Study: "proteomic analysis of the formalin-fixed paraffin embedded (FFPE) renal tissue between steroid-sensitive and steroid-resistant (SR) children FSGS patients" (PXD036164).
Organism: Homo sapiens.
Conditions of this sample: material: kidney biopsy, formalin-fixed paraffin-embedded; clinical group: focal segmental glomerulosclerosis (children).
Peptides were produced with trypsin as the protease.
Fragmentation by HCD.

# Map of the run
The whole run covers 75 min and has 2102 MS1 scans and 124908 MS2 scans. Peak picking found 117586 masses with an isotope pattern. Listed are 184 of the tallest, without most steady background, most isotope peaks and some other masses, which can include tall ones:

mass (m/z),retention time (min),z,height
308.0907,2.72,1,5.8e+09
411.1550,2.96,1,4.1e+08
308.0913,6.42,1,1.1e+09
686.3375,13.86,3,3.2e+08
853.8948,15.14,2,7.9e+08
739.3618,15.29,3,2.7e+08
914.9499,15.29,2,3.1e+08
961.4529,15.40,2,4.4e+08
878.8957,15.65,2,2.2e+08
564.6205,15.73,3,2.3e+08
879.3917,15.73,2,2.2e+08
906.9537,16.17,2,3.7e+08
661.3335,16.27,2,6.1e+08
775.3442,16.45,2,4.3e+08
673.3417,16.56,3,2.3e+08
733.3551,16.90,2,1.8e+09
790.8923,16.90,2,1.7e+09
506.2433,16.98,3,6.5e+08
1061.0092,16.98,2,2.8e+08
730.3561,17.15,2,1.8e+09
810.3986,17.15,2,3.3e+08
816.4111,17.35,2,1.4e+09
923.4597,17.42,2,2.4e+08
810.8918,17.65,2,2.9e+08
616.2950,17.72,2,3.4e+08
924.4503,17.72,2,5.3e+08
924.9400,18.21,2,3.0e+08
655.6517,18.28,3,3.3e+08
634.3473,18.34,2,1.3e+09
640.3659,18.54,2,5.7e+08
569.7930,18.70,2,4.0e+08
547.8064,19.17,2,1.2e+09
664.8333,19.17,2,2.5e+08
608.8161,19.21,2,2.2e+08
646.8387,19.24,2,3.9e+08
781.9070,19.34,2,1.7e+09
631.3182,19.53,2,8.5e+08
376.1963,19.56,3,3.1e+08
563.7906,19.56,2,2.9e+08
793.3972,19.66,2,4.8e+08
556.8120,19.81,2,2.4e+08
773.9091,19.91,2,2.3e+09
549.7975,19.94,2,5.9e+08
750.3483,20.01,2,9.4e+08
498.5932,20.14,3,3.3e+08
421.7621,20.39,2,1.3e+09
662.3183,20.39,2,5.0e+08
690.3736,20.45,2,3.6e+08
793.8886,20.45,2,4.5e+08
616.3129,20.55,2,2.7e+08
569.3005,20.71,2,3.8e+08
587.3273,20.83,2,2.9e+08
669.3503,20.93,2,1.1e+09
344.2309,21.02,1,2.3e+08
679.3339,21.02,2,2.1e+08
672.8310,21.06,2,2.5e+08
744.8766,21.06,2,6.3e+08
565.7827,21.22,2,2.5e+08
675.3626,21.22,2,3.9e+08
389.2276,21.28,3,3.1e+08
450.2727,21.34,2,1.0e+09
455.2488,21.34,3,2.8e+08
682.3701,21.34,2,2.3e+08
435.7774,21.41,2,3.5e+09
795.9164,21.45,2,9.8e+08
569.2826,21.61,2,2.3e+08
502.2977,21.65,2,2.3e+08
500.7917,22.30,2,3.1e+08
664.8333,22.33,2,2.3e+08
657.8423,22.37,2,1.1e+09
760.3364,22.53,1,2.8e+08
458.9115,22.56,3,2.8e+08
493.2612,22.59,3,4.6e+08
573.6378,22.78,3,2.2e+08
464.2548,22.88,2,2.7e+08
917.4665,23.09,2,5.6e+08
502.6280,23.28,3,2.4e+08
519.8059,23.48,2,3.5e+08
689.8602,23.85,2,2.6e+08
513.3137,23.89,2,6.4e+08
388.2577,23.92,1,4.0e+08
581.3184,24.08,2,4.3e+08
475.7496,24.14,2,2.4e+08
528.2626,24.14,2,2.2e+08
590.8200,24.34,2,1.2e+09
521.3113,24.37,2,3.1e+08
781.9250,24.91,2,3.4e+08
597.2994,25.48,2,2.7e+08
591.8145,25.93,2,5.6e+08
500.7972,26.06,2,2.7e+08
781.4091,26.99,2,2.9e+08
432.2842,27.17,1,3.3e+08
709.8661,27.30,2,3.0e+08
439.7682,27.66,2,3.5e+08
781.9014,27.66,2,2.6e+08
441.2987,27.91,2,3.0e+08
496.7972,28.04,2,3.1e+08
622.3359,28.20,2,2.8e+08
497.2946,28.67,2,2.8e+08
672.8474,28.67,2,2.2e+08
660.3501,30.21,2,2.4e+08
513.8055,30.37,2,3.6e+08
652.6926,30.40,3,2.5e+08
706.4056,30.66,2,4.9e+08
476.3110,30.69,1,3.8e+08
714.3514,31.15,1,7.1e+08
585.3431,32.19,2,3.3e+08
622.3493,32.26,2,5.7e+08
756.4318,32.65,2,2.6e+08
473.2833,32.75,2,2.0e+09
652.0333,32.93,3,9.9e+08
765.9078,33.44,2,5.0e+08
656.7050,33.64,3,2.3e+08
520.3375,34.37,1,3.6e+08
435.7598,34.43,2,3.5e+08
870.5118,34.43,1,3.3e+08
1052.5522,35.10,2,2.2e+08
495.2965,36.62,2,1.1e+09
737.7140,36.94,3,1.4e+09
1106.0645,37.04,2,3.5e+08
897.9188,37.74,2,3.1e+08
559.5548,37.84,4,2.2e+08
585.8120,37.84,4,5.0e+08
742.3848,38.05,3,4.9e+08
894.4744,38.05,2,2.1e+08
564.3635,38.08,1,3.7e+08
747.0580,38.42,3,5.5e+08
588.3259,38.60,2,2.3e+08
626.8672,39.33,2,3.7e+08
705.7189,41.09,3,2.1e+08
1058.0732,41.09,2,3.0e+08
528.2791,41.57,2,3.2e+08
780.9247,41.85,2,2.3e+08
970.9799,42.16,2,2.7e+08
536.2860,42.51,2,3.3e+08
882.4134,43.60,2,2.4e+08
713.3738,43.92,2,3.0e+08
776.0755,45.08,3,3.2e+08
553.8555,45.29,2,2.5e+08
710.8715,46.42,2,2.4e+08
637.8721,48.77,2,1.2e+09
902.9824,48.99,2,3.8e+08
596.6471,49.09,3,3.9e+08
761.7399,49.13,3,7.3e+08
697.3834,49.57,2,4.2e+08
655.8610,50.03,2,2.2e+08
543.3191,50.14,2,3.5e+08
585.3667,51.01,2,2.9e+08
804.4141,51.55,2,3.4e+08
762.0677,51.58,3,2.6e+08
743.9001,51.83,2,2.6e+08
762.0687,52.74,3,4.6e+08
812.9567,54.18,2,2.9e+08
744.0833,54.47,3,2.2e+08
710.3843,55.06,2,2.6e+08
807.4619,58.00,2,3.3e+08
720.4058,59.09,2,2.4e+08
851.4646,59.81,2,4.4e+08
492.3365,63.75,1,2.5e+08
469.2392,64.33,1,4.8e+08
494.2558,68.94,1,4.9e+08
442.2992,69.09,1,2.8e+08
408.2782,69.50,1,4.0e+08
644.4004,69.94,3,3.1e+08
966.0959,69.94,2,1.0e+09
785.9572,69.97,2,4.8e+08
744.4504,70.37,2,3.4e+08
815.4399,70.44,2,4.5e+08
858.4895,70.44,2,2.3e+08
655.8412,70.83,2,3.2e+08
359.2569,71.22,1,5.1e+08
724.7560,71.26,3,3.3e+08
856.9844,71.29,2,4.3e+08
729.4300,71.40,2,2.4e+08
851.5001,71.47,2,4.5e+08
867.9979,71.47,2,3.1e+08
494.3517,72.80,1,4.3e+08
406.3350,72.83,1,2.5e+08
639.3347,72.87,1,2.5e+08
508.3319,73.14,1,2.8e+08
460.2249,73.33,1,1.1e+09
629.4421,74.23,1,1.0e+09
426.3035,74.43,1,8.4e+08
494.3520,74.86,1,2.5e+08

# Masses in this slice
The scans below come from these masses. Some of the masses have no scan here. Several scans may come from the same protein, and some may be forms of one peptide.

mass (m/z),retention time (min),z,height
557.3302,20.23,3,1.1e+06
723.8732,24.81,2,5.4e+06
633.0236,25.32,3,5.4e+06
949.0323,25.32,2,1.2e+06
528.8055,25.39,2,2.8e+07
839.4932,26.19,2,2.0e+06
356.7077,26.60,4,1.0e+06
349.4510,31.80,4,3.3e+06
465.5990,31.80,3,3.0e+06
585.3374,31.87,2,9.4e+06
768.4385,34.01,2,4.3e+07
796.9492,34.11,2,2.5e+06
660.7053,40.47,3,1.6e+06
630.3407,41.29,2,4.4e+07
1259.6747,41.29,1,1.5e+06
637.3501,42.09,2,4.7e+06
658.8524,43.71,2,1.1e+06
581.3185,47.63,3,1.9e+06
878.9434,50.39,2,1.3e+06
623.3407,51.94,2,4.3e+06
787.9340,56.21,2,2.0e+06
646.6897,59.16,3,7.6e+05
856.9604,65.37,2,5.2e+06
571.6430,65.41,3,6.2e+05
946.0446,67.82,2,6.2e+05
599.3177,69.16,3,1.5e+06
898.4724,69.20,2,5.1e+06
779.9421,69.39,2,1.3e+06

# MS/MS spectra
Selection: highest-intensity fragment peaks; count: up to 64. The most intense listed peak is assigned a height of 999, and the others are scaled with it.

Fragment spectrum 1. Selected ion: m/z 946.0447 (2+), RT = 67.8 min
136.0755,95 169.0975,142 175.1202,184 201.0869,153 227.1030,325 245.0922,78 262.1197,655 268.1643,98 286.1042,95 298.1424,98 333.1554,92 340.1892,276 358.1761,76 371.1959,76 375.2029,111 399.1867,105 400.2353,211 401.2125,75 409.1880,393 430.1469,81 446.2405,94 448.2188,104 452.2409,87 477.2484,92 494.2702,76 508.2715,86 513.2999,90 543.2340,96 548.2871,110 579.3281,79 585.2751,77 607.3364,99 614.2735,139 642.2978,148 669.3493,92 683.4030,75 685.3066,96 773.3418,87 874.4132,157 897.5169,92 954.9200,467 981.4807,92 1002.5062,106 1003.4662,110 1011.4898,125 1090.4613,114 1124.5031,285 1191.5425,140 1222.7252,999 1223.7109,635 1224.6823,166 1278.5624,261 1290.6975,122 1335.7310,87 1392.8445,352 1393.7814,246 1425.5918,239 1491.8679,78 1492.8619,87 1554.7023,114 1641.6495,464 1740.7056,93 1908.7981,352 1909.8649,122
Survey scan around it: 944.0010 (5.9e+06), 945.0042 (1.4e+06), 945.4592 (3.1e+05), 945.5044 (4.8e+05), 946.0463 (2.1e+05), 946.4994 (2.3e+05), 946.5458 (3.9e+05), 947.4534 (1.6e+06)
Identified fragments: none
Top hit: unidentified

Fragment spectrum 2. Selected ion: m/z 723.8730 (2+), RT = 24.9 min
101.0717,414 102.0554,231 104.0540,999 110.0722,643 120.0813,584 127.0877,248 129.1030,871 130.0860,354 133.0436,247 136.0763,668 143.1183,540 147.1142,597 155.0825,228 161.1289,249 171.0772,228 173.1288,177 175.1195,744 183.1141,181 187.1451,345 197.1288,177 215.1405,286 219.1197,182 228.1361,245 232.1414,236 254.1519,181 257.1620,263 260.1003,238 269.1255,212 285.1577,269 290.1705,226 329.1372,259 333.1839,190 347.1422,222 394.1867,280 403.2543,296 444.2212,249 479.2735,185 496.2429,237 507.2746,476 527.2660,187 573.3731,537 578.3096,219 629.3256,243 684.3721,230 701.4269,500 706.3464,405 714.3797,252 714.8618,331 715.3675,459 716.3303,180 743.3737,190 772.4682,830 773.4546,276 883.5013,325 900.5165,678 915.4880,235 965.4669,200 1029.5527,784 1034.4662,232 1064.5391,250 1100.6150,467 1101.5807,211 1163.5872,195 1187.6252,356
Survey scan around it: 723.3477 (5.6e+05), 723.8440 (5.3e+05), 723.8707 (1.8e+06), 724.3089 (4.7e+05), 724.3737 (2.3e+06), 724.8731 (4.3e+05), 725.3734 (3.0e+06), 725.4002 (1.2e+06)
Identified fragments: 104.0540 imm. M, 129.1030 y1-H2O, 772.4682 y7, 1029.5527 y9, 900.5165 y8, 147.1142 y1, 573.3731 y5, 701.4269 y6, 1100.6150 y10, 715.3675 precursor-NH3 2+, 101.0717 a2, 1187.6252 y11, 130.0860 y1-NH3, 714.8618 precursor-H2O 2+, 883.5013 y8-NH3, 403.2543 y3, 102.0554 imm. E, 290.1705 y2, 347.1422 b4
Top hit: AGMSAEQAQGLLE[Methyl]K
Confidence: likely, 80%
Also possible: AGMSAEQAQGLLEK[Methyl] (unlikely, 5%)
Protein: Glutathione S-transferase kappa 1 (GSTK1, Q9Y2Q3)

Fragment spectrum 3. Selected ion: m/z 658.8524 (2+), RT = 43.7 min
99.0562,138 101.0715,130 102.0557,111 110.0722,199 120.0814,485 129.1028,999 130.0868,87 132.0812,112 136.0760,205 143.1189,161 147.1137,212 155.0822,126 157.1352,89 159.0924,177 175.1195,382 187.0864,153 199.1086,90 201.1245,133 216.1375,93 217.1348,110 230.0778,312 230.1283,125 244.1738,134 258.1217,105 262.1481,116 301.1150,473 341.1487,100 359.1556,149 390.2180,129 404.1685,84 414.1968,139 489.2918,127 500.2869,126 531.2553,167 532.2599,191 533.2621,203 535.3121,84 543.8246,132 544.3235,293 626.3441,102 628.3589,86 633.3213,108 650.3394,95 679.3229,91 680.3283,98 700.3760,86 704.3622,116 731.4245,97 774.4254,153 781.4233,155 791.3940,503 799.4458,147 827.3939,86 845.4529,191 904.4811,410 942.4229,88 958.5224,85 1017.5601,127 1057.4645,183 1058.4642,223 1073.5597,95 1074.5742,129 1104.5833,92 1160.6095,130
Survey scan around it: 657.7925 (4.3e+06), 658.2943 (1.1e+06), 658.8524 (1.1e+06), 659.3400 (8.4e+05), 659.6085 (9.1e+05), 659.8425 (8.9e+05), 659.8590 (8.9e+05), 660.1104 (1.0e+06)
Identified fragments: 129.1028 a1, 147.1137 y1, 845.4529 y8, 159.0924 imm. W, 774.4254 y7, 359.1556 b3, 1160.6095 y11, 390.2180 y3, 489.2918 y4, 341.1487 b3-H2O, 650.3394 precursor-NH3 2+, 1073.5597 y10, 216.1375 a2, 130.0868 y1-NH3, 700.3760 y6-NH3, 958.5224 y9
Top hit: [Carbamidomethyl]-VSDLAGLDVGWK
Confidence: probable, 85%
Also possible: other (unlikely, 15%)
Protein: Peroxisomal bifunctional enzyme (EHHADH, Q08426)

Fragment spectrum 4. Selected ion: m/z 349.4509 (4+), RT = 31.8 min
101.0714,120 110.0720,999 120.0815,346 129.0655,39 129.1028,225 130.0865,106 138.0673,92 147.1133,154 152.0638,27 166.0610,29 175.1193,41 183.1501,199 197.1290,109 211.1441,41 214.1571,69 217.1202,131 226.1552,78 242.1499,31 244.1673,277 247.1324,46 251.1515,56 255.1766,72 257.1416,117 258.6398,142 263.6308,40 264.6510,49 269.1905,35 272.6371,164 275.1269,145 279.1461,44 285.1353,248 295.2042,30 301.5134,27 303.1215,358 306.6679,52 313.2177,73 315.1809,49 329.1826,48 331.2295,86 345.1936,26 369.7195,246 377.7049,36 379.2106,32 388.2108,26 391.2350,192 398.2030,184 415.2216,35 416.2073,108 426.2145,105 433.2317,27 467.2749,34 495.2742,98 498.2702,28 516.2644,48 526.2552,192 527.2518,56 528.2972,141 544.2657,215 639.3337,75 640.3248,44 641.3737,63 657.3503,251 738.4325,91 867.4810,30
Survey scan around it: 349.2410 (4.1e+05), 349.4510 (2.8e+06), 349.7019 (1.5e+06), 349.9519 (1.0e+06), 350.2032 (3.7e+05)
Identified fragments: 110.0720 imm. H, 303.1215 b2, 120.0815 imm. F, 244.1673 y2, 657.3503 b5, 285.1353 internal HF, 369.7195 y6 2+, 129.1028 y1-H2O, 544.2657 b4, 183.1501 internal IP-CO, 526.2552 b4-H2O, 391.2350 y3, 272.6371 b4 2+, 147.1133 y1, 275.1269 a2, 528.2972 y4, 101.0714 imm. Q, 257.1416 internal HF-CO, 416.2073 b3, 130.0865 y1-NH3, 495.2742 internal PIHF, 138.0673 a1, 738.4325 y6, 226.1552 y2-H2O, 639.3337 b5-H2O, 214.1571 internal LQ-CO, 641.3737 y5, 251.1515 internal HL, 264.6510 y4 2+, 329.1826 b5 2+, 640.3248 b5-NH3, 211.1441 internal IP, 263.6308 b4-H2O 2+, 377.7049 b6 2+, 379.2106 internal HLQ, 242.1499 internal LQ, 867.4810 b7, 166.0610 b1, 152.0638 b2 2+, 388.2108 a3, 345.1936 precursor-NH3 4+
Top hit: [Formyl]-HHLQIPIHFPK
Confidence: probable, 85%
Also possible: other (unlikely, 15%)
Protein: Glutathione S-transferase kappa 1 (GSTK1, Q9Y2Q3)

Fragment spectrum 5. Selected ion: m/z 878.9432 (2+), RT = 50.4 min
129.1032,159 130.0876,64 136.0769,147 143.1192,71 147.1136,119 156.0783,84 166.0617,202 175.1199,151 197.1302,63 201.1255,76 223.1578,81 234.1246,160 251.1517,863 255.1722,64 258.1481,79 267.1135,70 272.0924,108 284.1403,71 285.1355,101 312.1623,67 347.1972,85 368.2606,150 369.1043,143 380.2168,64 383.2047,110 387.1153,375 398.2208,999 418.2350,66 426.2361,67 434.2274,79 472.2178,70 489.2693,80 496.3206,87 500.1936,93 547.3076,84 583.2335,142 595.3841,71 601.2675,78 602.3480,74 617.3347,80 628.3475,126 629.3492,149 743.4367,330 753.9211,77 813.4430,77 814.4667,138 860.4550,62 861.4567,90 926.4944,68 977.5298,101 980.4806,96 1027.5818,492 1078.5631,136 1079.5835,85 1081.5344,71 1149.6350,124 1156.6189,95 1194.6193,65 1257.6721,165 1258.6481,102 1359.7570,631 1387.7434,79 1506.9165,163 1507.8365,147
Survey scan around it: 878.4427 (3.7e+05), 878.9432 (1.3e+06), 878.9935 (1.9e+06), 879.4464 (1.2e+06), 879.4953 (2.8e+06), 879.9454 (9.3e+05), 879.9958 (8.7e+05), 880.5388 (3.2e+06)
Identified fragments: 1027.5818 y10, 387.1153 b3, 1257.6721 y12, 129.1032 y1-H2O, 629.3492 y12 2+, 369.1043 b3-H2O, 583.2335 b5-H2O, 147.1136 y1, 272.0924 b2, 1156.6189 y11, 500.1936 b4, 347.1972 y3, 489.2693 y5, 258.1481 y2-H2O, 602.3480 y6, 426.2361 internal PQSI, 418.2350 y4, 130.0876 y1-NH3
Top hit: [Formyl]-NEDITEPQSILAAAEK
Confidence: probable, 85%
Also possible: other (unlikely, 15%)
Protein: Glutathione S-transferase kappa 1 (GSTK1, Q9Y2Q3)

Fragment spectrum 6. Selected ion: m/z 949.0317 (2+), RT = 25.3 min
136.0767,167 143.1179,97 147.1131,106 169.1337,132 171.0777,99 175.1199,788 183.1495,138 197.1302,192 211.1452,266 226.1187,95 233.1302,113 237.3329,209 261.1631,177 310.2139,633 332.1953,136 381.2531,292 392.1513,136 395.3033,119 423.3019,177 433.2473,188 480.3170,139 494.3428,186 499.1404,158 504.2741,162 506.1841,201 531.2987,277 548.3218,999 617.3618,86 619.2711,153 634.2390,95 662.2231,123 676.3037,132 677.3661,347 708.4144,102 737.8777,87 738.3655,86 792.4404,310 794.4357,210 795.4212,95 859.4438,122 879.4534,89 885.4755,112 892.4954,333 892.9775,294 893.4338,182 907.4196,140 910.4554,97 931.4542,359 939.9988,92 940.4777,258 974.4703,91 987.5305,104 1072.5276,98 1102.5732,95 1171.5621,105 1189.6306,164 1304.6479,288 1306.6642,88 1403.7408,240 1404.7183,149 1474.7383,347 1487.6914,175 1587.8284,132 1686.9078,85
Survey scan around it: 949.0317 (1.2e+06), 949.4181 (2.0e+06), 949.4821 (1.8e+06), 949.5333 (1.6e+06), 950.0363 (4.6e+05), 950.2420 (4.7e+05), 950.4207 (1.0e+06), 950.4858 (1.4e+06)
Identified fragments: 310.2139 b3, 1474.7383 y14, 892.4954 y17 2+, 381.2531 internal PVIA, 1304.6479 y12, 211.1452 b2, 794.4357 y15 2+, 433.2473 y4, 494.3428 b5, 423.3019 b4, 1189.6306 y11, 504.2741 y5, 480.3170 internal PVIAV, 183.1495 a2, 332.1953 y3, 1587.8284 y15, 395.3033 a4, 147.1131 y1, 1102.5732 y10, 737.8777 y14 2+, 617.3618 y6, 1686.9078 y16
Top hit: IPVIAVDSDKNQLATANK
Confidence: confident, 99%
Also possible: none in contention
Protein: Peroxisomal bifunctional enzyme (EHHADH, Q08426)

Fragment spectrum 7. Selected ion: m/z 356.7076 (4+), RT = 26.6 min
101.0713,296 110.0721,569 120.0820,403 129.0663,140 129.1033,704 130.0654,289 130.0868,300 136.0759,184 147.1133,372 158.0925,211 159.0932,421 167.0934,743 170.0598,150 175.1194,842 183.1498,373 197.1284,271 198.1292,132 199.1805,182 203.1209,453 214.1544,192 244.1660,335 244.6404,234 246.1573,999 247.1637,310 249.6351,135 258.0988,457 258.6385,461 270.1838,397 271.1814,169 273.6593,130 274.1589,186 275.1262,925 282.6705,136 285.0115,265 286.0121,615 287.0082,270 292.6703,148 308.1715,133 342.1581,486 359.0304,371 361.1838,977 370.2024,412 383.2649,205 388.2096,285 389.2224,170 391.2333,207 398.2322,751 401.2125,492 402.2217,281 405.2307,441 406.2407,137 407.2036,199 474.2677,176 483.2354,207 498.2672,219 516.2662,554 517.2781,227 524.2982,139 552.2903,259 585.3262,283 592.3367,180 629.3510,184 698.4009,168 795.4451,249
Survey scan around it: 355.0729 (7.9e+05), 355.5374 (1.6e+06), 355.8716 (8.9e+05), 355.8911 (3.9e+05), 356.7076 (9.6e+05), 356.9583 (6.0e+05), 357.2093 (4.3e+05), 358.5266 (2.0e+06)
Against scan 4, this peptide measures about 29.03 Da heavier. The peaks in common include that scan's y1, y2 and y3.
Identified fragments: 275.1262 b2, 398.2322 y6 2+, 129.1033 y1-H2O, 110.0721 imm. H, 516.2662 b4, 258.6385 b4 2+, 370.2024 b3-H2O, 120.0820 imm. F, 147.1133 y1, 244.1660 y2, 130.0868 y1-NH3, 101.0713 imm. Q, 388.2096 b3, 552.2903 internal PIH[Carbamidomethyl]F, 795.4451 y6, 391.2333 y3, 629.3510 b5, 698.4009 y5, 249.6351 b4-H2O 2+
Top hit: HHLQIPIH[Carbamidomethyl]FPK
Confidence: likely, 75%
Also possible: other (unlikely, 25%)
Protein: Glutathione S-transferase kappa 1 (GSTK1, Q9Y2Q3), if the peptide is right

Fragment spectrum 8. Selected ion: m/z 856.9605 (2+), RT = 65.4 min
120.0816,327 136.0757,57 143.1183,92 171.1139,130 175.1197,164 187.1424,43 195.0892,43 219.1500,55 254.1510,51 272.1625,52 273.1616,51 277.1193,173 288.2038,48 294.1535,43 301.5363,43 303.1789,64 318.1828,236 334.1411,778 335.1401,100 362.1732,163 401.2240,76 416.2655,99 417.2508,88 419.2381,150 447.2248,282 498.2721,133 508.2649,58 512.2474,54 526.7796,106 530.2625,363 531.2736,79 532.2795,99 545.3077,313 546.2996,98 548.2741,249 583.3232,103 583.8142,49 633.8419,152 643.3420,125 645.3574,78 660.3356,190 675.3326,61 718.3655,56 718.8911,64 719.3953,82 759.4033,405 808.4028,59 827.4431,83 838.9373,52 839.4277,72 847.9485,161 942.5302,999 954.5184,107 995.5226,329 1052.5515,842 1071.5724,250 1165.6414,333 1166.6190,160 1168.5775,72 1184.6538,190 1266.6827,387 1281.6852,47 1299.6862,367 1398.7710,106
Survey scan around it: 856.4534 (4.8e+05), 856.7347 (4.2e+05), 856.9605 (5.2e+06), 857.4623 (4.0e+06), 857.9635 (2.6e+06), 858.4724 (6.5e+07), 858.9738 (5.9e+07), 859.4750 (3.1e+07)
Identified fragments: 1052.5515 y9, 334.1411 b3, 759.4033 y6, 1266.6827 y11, 530.2625 b5-H2O, 1165.6414 y10, 995.5226 y8, 120.0816 imm. F, 545.3077 y4, 447.2248 b4, 548.2741 b5, 318.1828 internal FGL, 660.3356 y5, 277.1193 b2, 175.1197 y1, 847.9485 precursor-H2O 2+, 633.8419 y11 2+, 498.2721 y8 2+, 171.1139 internal GL, 643.3420 b6-H2O, 954.5184 b9, 526.7796 y9 2+, 583.3232 y10 2+, 416.2655 y3, 143.1183 internal GL-CO, 719.3953 y13 2+ iso1, 718.8911 y13 2+, 303.1789 y2, 272.1625 internal GLT, 254.1510 internal GLT-H2O, 195.0892 internal GH
Top hit: [Formyl]-TFGLTLGHVVDEIQR
Confidence: probable, 90%
Also possible: none in contention
Protein: Peroxisomal bifunctional enzyme (EHHADH, Q08426)

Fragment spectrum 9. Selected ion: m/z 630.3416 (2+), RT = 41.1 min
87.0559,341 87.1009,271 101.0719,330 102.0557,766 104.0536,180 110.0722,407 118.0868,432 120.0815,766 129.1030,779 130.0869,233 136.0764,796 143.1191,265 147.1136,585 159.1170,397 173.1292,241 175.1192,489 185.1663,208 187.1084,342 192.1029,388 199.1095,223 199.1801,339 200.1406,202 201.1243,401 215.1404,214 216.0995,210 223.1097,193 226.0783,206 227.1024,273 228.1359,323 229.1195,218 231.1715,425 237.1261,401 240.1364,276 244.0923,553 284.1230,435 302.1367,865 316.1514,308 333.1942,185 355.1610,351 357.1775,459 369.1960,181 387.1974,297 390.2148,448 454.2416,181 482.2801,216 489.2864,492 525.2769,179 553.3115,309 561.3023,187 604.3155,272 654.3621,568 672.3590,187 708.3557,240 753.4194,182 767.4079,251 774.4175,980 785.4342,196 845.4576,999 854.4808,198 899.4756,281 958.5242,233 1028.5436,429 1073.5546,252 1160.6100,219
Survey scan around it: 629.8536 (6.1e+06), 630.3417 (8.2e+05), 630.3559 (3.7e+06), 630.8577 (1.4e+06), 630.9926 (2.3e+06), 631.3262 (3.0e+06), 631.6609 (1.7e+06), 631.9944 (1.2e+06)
Relative to scan 3, the neutral mass is about 57.02 Da lighter. Shared peaks include that scan's y1, y3, y4, y7, y8, y10 and y11. Moved by the same mass: scan 3's b3 to 302.1367.
Identified fragments: 845.4576 y8, 774.4175 y7, 302.1367 b3, 129.1030 y1-H2O, 147.1136 y1, 489.2864 y4, 357.1775 internal DLAG, 390.2148 y3, 284.1230 b3-H2O, 187.1084 b2, 316.1514 internal SDL, 604.3155 y5, 1073.5546 y10, 130.0869 y1-NH3, 1160.6100 y11, 333.1942 y2, 525.2769 b6-H2O
Top hit: VSDLAGLDVGWK
Confidence: confident, 99%
Also possible: none in contention
Protein: Peroxisomal bifunctional enzyme (EHHADH, Q08426)

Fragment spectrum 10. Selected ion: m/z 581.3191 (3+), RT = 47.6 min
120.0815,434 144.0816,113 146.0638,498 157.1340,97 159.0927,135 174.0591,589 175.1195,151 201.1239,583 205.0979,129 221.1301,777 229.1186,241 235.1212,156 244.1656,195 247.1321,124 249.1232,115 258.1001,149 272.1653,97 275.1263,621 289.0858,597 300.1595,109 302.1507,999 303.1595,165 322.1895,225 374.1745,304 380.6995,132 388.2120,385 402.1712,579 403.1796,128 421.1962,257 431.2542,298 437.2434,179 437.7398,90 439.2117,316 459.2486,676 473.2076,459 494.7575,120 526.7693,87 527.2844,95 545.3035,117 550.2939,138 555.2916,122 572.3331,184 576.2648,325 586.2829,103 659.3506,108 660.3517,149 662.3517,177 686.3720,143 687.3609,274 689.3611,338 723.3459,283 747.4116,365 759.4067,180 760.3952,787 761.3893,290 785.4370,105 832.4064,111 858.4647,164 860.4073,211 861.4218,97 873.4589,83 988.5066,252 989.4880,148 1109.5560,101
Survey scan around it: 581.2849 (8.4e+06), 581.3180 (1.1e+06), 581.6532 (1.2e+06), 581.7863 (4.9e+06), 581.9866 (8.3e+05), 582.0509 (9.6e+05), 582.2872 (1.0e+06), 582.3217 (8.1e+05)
Relative to scan 8, this peptide measures about 29.03 Da heavier. The peaks in common include that scan's y1, y4 and y6.
Identified fragments: 221.1301 a2, 120.0815 imm. F, 747.4116 y13 2+, 759.4067 y6, 662.3517 y11 2+, 858.4647 y7, 175.1195 y1, 555.2916 y9 2+, 545.3035 y4, 249.1232 b2, 1109.5560 y9, 527.2844 y4-H2O, 526.7693 y8 2+
Top hit: TFGLTLGH[Carbamidomethyl]VVDEIQR
Confidence: likely, 75%
Also possible: other (unlikely, 25%)
Protein: Peroxisomal bifunctional enzyme (EHHADH, Q08426), if the peptide is right

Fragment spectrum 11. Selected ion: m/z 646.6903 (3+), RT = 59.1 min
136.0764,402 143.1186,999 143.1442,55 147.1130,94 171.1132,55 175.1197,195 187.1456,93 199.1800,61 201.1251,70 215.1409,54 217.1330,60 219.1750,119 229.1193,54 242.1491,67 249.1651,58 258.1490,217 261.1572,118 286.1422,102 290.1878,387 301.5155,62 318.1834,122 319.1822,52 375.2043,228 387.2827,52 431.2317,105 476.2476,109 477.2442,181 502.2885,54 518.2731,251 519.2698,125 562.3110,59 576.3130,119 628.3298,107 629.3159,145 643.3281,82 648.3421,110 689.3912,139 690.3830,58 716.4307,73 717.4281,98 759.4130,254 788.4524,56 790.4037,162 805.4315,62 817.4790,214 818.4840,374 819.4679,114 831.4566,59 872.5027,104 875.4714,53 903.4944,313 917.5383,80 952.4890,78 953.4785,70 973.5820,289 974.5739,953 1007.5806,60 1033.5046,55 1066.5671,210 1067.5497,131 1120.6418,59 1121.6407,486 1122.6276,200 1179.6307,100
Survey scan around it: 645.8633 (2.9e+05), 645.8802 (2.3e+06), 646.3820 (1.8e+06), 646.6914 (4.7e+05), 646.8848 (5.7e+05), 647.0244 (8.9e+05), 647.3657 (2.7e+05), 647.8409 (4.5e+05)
Identified fragments: 136.0764 imm. Y, 903.4944 b7, 759.4130 y7, 518.2731 y5, 175.1197 y1, 790.4037 b6, 431.2317 y4, 872.5027 y8, 1179.6307 b9, 643.3281 b5
Top hit: K[Methyl]EEELFLYLLQSGQAR
Confidence: probable, 85%
Also possible: other (unlikely, 15%)
Protein: Peroxisomal bifunctional enzyme (EHHADH, Q08426)

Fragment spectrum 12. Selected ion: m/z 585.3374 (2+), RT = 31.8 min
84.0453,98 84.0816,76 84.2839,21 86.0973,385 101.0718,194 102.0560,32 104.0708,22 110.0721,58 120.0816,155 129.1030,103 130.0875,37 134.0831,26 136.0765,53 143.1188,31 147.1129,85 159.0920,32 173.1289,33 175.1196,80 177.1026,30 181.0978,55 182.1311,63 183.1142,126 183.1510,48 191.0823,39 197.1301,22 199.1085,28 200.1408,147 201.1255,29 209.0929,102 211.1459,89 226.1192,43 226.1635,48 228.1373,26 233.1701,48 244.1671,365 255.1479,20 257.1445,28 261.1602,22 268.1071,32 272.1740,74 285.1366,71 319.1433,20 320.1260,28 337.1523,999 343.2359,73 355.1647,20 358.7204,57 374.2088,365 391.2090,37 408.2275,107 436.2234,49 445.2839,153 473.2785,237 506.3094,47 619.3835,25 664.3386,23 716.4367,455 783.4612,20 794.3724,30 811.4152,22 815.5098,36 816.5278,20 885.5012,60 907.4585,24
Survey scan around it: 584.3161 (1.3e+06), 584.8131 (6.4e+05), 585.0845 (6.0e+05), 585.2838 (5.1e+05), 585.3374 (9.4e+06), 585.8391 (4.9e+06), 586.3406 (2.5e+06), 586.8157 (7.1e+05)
Identified fragments: 337.1523 b3-H2O, 716.4367 y6, 86.0973 imm. L/I, 374.2088 internal PLY, 244.1671 y2, 473.2785 internal VPLY, 101.0718 imm. Q, 200.1408 internal QV-CO, 129.1030 y1-H2O, 209.0929 b2-H2O, 84.0453 imm. E-H2O, 211.1459 internal PL, 147.1129 y1, 84.0816 imm. K-NH3, 343.2359 y3, 358.7204 y6 2+, 136.0765 imm. Y, 436.2234 b4-H2O, 183.1510 internal PL-CO, 226.1192 internal PQ, 130.0875 y1-NH3, 815.5098 y7, 102.0560 a1, 199.1085 a2, 228.1373 internal QV, 619.3835 y5, 197.1301 internal VP, 355.1647 b3
Top hit: EPQVPLYVPK
Confidence: confident, 99%
Also possible: none in contention
Protein: Epidermal growth factor receptor kinase substrate 8-like protein 2 (EPS8L2, Q9H6S3)

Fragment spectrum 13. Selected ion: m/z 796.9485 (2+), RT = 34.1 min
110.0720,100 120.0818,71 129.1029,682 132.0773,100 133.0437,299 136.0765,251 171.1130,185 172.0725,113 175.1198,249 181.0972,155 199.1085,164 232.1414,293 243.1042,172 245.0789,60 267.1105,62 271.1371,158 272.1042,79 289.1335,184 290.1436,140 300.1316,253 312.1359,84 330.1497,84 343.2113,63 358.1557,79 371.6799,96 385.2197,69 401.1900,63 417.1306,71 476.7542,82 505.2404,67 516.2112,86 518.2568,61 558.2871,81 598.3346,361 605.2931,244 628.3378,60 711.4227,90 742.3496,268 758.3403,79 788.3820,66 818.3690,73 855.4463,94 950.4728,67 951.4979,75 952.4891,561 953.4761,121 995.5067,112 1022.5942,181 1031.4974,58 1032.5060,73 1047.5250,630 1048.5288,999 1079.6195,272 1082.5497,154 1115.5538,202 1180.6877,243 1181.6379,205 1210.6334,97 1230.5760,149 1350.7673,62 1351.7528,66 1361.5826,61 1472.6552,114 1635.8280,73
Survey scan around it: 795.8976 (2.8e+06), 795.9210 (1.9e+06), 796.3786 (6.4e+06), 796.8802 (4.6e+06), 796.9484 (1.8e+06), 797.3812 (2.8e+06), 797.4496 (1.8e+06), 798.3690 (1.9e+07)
Identified fragments: 598.3346 y6, 1079.6195 y11, 300.1316 b3, 175.1198 y1, 1180.6877 y12, 1022.5942 y10, 243.1042 b2, 711.4227 y7, 343.2113 y3, 1350.7673 y14
Top hit: [Carbamidomethyl]-GQGLTGPTLLPGTPAR
Confidence: likely, 70%
Also possible: other (unlikely, 30%)
Protein: Peroxisomal bifunctional enzyme (EHHADH, Q08426), if the peptide is right

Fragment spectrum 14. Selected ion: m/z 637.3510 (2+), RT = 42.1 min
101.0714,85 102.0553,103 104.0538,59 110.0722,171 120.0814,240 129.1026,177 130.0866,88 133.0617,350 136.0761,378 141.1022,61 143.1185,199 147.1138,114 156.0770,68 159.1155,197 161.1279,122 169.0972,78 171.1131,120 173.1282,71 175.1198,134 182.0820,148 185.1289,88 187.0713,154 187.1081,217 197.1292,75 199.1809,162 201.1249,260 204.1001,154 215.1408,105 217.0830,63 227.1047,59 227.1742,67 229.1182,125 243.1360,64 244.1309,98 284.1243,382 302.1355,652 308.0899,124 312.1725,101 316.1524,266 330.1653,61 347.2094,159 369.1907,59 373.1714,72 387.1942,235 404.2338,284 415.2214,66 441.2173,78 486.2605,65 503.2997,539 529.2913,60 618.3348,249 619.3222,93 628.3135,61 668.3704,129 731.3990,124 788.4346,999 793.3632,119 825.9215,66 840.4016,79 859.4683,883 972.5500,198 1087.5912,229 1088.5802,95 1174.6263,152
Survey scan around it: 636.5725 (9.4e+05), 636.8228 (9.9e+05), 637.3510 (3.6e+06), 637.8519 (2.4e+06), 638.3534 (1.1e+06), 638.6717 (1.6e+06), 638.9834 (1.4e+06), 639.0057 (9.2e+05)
Identified fragments: none
Top hit: no reliable match

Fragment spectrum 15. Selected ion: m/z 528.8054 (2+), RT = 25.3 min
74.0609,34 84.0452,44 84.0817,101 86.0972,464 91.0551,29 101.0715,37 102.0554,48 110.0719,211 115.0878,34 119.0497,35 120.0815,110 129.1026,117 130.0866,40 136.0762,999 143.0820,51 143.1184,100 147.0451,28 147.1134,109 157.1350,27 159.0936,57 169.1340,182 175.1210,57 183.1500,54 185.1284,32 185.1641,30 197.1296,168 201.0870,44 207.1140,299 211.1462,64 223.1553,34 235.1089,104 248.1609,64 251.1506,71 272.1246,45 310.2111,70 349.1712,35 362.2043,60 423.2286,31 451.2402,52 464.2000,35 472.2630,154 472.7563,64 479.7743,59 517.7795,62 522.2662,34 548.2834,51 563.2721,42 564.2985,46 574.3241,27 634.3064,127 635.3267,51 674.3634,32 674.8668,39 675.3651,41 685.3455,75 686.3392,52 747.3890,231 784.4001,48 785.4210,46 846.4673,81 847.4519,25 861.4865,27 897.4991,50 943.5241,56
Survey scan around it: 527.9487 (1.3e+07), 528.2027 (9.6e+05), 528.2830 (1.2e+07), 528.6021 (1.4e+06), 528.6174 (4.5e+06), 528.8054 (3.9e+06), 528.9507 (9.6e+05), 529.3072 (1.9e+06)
Compared with scan 6, the neutral mass is about 840.45 Da lighter. Recurring here: scan 6's b2, b3 and y1. Moved by the same mass, divided by the ion's charge: that scan's y11 to 349.1712 (y3 here), y12 to 464.2000 (y4 here), y15 to 747.3890 (y7 here), y16 to 846.4673 (y8 here), y17 2+ to 472.2630 (y9 2+ here).
Identified fragments: 86.0972 imm. L/I, 747.3890 y7, 472.2630 y9 2+, 634.3064 y6, 129.1026 y1-H2O, 147.1134 y1, 84.0817 imm. K-NH3, 846.4673 y8, 310.2111 b3, 211.1462 b2, 943.5241 y9, 183.1500 a2, 563.2721 y5, 130.0866 y1-NH3, 349.1712 y3, 464.2000 y4
Top hit: IPVIAVDSDK
Confidence: confident, 99%
Also possible: none in contention
Protein: Peroxisomal bifunctional enzyme (EHHADH, Q08426)

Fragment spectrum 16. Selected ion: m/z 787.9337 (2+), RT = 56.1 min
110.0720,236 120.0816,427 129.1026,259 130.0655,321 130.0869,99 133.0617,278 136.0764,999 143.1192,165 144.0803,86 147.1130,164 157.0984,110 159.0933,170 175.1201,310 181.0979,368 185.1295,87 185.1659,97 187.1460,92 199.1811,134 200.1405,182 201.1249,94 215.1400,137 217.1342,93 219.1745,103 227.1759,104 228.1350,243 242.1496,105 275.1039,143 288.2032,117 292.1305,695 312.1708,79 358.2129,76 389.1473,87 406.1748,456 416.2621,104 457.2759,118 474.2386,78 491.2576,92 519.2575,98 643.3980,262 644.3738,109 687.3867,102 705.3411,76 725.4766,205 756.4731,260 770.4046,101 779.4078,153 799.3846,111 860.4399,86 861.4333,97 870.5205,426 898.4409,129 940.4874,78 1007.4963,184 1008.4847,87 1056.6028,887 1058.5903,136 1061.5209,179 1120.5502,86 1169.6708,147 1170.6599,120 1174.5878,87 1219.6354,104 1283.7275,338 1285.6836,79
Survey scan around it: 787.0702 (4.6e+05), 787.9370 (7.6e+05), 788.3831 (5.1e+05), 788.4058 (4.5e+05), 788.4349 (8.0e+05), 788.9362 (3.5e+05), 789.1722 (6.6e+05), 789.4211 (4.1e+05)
Identified fragments: 136.0764 imm. Y, 1056.6028 y8, 292.1305 b2, 406.1748 b3, 870.5205 y7, 1283.7275 y10, 175.1201 y1, 643.3980 y5, 756.4731 y6, 228.1350 internal NI, 200.1405 internal NI-CO, 159.0933 imm. W, 779.4078 precursor-NH3 2+, 1169.6708 y9, 275.1039 b2-NH3, 288.2032 y2, 242.1496 internal LQ, 416.2621 y3, 519.2575 b4, 389.1473 b3-NH3, 705.3411 b5
Top hit: YQNIWNINLQLR
Confidence: confident, 99%
Also possible: none in contention
Protein: Glutathione S-transferase kappa 1 (GSTK1, Q9Y2Q3)

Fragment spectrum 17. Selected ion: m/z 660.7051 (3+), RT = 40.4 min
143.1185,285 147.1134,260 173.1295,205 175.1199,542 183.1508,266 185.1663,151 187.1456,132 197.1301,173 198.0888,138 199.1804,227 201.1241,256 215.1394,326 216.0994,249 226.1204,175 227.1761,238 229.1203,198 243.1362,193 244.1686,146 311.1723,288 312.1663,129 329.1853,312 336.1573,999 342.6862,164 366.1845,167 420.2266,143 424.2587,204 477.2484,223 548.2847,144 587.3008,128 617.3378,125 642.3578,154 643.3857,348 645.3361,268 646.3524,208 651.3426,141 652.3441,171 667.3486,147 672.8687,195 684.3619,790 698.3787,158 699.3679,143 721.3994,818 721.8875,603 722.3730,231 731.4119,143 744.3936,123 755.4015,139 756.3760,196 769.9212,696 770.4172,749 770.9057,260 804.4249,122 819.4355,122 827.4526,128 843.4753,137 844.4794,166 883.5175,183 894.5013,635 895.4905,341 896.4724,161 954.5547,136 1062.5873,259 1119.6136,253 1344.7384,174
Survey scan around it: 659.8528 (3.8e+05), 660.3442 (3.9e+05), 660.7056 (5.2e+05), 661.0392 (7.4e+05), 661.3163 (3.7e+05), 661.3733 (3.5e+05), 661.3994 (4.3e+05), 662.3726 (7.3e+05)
Identified fragments: 721.3994 y13 2+, 684.3619 y5, 770.4172 y14 2+ iso1, 769.9212 y14 2+, 894.5013 y7, 175.1199 y1, 329.1853 b3, 311.1723 b3-H2O, 1062.5873 y9, 1119.6136 y10, 216.0994 b2, 477.2484 internal PPPQG, 424.2587 b4-H2O, 672.8687 y12 2+, 226.1204 internal GPA, 1344.7384 y12, 342.6862 y5 2+, 548.2847 internal PPQGPA, 420.2266 internal PPPQ, 198.0888 b2-H2O, 843.4753 b8-H2O, 587.3008 y4
Top hit: QSILPPPQGPAPIPFQHR
Confidence: confident, 99%
Also possible: none in contention
Protein: Epidermal growth factor receptor kinase substrate 8-like protein 2 (EPS8L2, Q9H6S3)

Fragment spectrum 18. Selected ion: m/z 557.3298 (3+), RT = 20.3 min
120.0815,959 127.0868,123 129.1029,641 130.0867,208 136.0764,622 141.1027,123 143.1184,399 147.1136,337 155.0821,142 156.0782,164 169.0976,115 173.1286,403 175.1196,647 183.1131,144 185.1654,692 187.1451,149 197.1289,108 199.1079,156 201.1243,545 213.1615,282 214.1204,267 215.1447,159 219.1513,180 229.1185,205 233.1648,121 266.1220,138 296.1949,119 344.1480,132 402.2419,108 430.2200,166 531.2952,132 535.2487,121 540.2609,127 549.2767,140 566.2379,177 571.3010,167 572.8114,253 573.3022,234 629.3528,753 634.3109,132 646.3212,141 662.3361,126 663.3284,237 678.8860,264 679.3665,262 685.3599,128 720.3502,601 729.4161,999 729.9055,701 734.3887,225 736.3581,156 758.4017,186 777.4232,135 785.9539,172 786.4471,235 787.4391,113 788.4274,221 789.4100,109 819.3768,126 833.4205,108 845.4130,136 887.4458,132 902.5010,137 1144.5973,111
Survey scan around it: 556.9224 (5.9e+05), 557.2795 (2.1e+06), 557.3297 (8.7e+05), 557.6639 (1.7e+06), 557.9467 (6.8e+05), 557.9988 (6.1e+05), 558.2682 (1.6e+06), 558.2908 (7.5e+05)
Identified fragments: 729.4161 y12 2+, 629.3528 y10 2+, 185.1654 a2, 175.1196 y1, 213.1615 b2, 678.8860 y11 2+, 572.8114 y9 2+, 785.9539 y13 2+, 902.5010 y7, 531.2952 y4, 296.1949 b3-H2O, 1144.5973 y9, 402.2419 y3
Top hit: VLTVINQTQK[Methyl]ENLR
Confidence: likely, 70%
Also possible: other (unlikely, 30%)
Protein: Large ribosomal subunit protein uL29 (RPL35, P42766), if the peptide is right

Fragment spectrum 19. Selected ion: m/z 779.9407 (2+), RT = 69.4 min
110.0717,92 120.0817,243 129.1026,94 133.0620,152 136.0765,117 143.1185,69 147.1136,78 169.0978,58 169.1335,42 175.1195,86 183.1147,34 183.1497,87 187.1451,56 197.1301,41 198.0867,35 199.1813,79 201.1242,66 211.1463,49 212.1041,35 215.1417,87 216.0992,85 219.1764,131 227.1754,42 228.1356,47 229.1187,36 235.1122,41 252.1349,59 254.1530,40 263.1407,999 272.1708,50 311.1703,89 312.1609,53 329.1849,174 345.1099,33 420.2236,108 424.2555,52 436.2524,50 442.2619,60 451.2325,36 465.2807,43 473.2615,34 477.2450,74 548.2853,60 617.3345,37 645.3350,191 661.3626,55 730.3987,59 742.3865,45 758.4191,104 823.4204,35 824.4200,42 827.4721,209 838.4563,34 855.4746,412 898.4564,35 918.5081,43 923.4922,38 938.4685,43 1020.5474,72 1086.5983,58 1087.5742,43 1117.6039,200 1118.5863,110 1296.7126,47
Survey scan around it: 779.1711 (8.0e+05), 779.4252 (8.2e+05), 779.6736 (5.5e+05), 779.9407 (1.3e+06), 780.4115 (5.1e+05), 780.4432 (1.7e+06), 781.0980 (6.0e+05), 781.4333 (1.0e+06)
Against scan 17, this peptide measures about 421.23 Da lighter. Recurring here: scan 17's b2 and b3. Moved by the same mass: scan 17's y5 to 263.1407 (y2 here), y12 to 923.4922 (y9 here).
Identified fragments: 263.1407 y2, 120.0817 imm. F, 1117.6039 y11, 329.1849 b3, 420.2236 internal PPPQ, 311.1703 b3-H2O, 216.0992 b2, 477.2450 internal PPPQG, 1020.5474 y10, 548.2853 internal PPQGPA, 442.2619 b4, 1086.5983 b11, 312.1609 b3-NH3, 424.2555 b4-H2O, 1296.7126 b13, 918.5081 b9, 923.4922 y9, 451.2325 internal PQGPA, 198.0867 b2-H2O
Top hit: QSILPPPQGPAPIPF
Confidence: confident, 98%
Also possible: none in contention
Protein: Epidermal growth factor receptor kinase substrate 8-like protein 2 (EPS8L2, Q9H6S3)

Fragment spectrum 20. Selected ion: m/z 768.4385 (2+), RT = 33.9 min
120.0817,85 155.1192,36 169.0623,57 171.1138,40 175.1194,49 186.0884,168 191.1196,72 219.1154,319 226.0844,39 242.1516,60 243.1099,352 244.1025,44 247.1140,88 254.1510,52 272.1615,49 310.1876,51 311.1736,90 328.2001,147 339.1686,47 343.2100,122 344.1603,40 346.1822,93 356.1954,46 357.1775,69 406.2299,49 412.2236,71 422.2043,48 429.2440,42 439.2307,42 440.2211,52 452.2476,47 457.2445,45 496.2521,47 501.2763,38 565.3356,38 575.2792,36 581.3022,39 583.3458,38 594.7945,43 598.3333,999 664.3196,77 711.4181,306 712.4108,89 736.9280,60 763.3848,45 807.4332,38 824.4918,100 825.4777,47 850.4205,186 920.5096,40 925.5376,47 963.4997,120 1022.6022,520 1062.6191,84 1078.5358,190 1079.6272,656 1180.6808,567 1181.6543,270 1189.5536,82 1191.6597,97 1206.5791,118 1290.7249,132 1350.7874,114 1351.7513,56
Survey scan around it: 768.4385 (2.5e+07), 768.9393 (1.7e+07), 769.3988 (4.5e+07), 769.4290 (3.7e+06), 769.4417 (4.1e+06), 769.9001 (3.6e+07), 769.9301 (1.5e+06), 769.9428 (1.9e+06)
Identified fragments: 598.3333 y6, 1079.6272 y11, 1180.6808 y12, 1022.6022 y10, 243.1099 b3, 711.4181 y7, 186.0884 b2, 328.2001 a4, 1290.7249 b14, 343.2100 y3, 1350.7874 y14, 824.4918 y8, 357.1775 internal TGPT, 169.0623 b2-NH3, 440.2211 b5-NH3, 254.1510 internal GLT-H2O, 272.1615 internal GLT, 175.1194 y1, 339.1686 b4-NH3, 496.2521 b6-H2O, 925.5376 y9, 356.1954 b4, 457.2445 b5, 439.2307 b5-H2O, 171.1138 internal GL, 581.3022 y6-NH3, 226.0844 b3-NH3, 807.4332 b9-H2O, 501.2763 y5
Top hit: GQGLTGPTLLPGTPAR
Confidence: confident, 99%
Also possible: none in contention
Protein: Peroxisomal bifunctional enzyme (EHHADH, Q08426)

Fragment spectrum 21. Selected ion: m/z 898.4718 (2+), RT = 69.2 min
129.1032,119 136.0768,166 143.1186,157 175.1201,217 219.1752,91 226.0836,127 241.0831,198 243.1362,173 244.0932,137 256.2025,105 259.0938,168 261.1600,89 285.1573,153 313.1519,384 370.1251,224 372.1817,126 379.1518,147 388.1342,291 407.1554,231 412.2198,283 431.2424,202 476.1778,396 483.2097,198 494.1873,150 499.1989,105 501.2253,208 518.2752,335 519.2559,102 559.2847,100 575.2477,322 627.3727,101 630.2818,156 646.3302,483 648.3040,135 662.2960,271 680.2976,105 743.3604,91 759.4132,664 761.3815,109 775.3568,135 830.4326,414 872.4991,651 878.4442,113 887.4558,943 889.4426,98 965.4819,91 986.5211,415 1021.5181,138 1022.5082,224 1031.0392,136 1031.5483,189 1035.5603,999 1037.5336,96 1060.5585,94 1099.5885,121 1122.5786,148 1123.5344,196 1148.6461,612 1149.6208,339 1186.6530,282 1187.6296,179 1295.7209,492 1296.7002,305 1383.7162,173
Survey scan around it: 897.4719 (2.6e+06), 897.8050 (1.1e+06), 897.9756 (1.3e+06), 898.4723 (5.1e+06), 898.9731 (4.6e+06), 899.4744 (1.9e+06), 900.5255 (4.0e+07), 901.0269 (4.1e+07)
Compared with scan 11, the neutral mass is about 142.12 Da lighter. Recurring here: scan 11's y1, y4, y5, y7 and y8. Moved by the same mass: that scan's b7 to 761.3815 (b6 here), b9 to 1037.5336 (b8 here).
Identified fragments: 1035.5603 y9, 759.4132 y7, 872.4991 y8, 1148.6461 y10, 1295.7209 y11, 646.3302 y6, 518.2752 y5, 388.1342 b3, 370.1251 b3-H2O, 175.1201 y1, 501.2253 b4, 431.2424 y4, 241.0831 b2-H2O, 483.2097 b4-H2O, 243.1362 internal EL, 259.0938 b2, 136.0768 imm. Y, 630.2818 b5-H2O, 648.3040 b5, 372.1817 internal EEL, 761.3815 b6, 1037.5336 b8, 743.3604 b6-H2O, 261.1600 internal LF
Top hit: EEELFLYLLQSGQAR
Confidence: confident, 99%
Also possible: none in contention
Protein: Peroxisomal bifunctional enzyme (EHHADH, Q08426)

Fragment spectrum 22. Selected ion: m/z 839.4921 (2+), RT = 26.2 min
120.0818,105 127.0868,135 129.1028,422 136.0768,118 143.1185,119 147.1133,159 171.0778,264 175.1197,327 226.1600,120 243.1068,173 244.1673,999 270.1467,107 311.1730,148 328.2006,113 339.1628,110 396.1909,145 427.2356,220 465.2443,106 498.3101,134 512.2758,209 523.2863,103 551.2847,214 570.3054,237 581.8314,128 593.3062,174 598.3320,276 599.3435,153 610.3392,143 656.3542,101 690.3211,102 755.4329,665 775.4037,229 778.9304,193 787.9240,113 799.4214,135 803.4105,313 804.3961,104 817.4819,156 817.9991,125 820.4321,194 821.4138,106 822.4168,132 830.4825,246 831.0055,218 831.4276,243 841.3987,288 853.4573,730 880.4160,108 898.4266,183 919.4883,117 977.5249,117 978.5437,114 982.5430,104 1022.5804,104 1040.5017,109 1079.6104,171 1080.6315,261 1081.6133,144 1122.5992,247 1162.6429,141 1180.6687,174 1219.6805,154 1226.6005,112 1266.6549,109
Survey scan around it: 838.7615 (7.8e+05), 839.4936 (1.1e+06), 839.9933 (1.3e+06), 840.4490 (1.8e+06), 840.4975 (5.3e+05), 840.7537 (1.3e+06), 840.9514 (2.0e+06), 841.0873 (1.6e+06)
Identified fragments: 175.1197 y1, 598.3320 y6, 1080.6315 b11, 830.4825 precursor-H2O 2+, 427.2356 y4-NH3, 1180.6687 y12, 243.1068 internal GQG, 1079.6104 y11, 599.3435 b6, 311.1730 b3-NH3, 1162.6429 y12-H2O, 498.3101 b5, 581.8314 y12-H2O 2+, 328.2006 b3, 270.1467 internal TPA, 1022.5804 y10
Top hit: K[Methyl]GQGLTGPTLLPGTPAR
Confidence: unlikely, 35%
Also possible: other (likely, 65%)
Protein: Peroxisomal bifunctional enzyme (EHHADH, Q08426), if the peptide is right

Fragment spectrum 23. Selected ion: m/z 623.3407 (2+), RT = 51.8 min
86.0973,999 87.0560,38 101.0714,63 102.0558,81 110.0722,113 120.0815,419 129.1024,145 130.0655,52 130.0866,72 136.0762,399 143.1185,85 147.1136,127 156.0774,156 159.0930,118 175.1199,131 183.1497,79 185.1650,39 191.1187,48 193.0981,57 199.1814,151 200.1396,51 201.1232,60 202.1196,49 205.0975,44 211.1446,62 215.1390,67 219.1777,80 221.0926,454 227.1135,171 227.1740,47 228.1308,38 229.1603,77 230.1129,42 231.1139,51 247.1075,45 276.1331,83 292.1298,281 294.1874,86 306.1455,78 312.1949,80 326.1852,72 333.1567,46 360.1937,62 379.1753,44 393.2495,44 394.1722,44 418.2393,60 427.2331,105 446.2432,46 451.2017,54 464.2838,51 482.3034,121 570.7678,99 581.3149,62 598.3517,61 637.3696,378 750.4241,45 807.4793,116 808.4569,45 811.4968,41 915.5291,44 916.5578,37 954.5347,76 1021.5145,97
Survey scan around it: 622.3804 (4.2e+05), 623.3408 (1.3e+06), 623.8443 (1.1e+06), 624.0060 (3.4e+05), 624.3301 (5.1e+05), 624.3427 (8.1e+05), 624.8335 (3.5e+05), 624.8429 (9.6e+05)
Identified fragments: 86.0973 imm. L/I, 221.0926 b2, 120.0815 imm. F, 136.0762 imm. Y, 637.3696 y6, 292.1298 b3, 227.1135 y2, 156.0774 y1, 807.4793 y8, 110.0722 imm. H, 427.2331 y4, 276.1331 internal GAF, 312.1949 internal PIT, 183.1497 internal LP-CO, 954.5347 y9, 326.1852 y3, 215.1390 internal IT, 211.1446 internal LP, 201.1232 internal TV, 193.0981 a2, 333.1567 internal GAFG, 205.0975 internal FG
Top hit: YGAFGLPITVAH
Confidence: confident, 99%
Also possible: none in contention
Protein: Glutathione S-transferase kappa 1 (GSTK1, Q9Y2Q3)

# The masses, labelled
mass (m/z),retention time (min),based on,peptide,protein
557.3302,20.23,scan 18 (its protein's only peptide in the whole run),VLTVINQTQK[Methyl]ENLR (uncertain),"RPL35, if the peptide is right (rests on one peptide)"
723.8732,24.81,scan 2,AGMSAEQAQGLLE[Methyl]K (site uncertain),GSTK1
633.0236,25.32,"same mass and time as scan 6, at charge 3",IPVIAVDSDKNQLATANK,EHHADH
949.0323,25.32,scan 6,IPVIAVDSDKNQLATANK,EHHADH
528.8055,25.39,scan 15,IPVIAVDSDK,EHHADH
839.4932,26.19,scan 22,K[Methyl]GQGLTGPTLLPGTPAR (only a guess),"EHHADH, if the peptide is right"
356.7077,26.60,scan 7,HHLQIPIH[Carbamidomethyl]FPK (uncertain),"GSTK1, if the peptide is right"
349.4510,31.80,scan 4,[Formyl]-HHLQIPIHFPK,GSTK1
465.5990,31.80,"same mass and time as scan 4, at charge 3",[Formyl]-HHLQIPIHFPK,GSTK1
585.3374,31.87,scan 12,EPQVPLYVPK,EPS8L2
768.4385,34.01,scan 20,GQGLTGPTLLPGTPAR,EHHADH
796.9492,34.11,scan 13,[Carbamidomethyl]-GQGLTGPTLLPGTPAR (uncertain),"EHHADH, if the peptide is right"
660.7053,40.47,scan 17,QSILPPPQGPAPIPFQHR,EPS8L2
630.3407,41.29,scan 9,VSDLAGLDVGWK,EHHADH
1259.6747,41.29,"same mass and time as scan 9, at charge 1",VSDLAGLDVGWK,EHHADH
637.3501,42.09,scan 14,not assigned,-
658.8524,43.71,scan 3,[Carbamidomethyl]-VSDLAGLDVGWK,EHHADH
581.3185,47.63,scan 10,TFGLTLGH[Carbamidomethyl]VVDEIQR (uncertain),"EHHADH, if the peptide is right"
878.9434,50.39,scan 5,[Formyl]-NEDITEPQSILAAAEK,GSTK1
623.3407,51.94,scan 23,YGAFGLPITVAH,GSTK1
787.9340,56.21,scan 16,YQNIWNINLQLR,GSTK1
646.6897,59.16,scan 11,K[Methyl]EEELFLYLLQSGQAR,EHHADH
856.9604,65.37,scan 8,[Formyl]-TFGLTLGHVVDEIQR,EHHADH
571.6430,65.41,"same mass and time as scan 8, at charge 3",[Formyl]-TFGLTLGHVVDEIQR,EHHADH
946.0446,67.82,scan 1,not assigned,-
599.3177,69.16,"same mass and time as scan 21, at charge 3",EEELFLYLLQSGQAR,EHHADH
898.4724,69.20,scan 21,EEELFLYLLQSGQAR,EHHADH
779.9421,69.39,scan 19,QSILPPPQGPAPIPF,EPS8L2

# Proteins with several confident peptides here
- Scans 2, 4, 5, 16 and 23: 5 peptides of Glutathione S-transferase kappa 1 (GSTK1, Q9Y2Q3). These scans cover residues 29-40, 75-85, 129-158 and 178-189 of its 226 residues. Scan 7 may belong here too.
- Scans 3, 6, 8, 9, 11, 15, 20 and 21: 7 peptides of Peroxisomal bifunctional enzyme (EHHADH, Q08426). These scans cover residues 71-85, 251-266, 321-338, 521-532 and 536-551 of its 723 residues. Scans 10, 13 and 22 may belong here too.
- Scans 12, 17 and 19: 3 peptides of Epidermal growth factor receptor kinase substrate 8-like protein 2 (EPS8L2, Q9H6S3). These scans cover residues 196-213 and 409-418 of its 715 residues.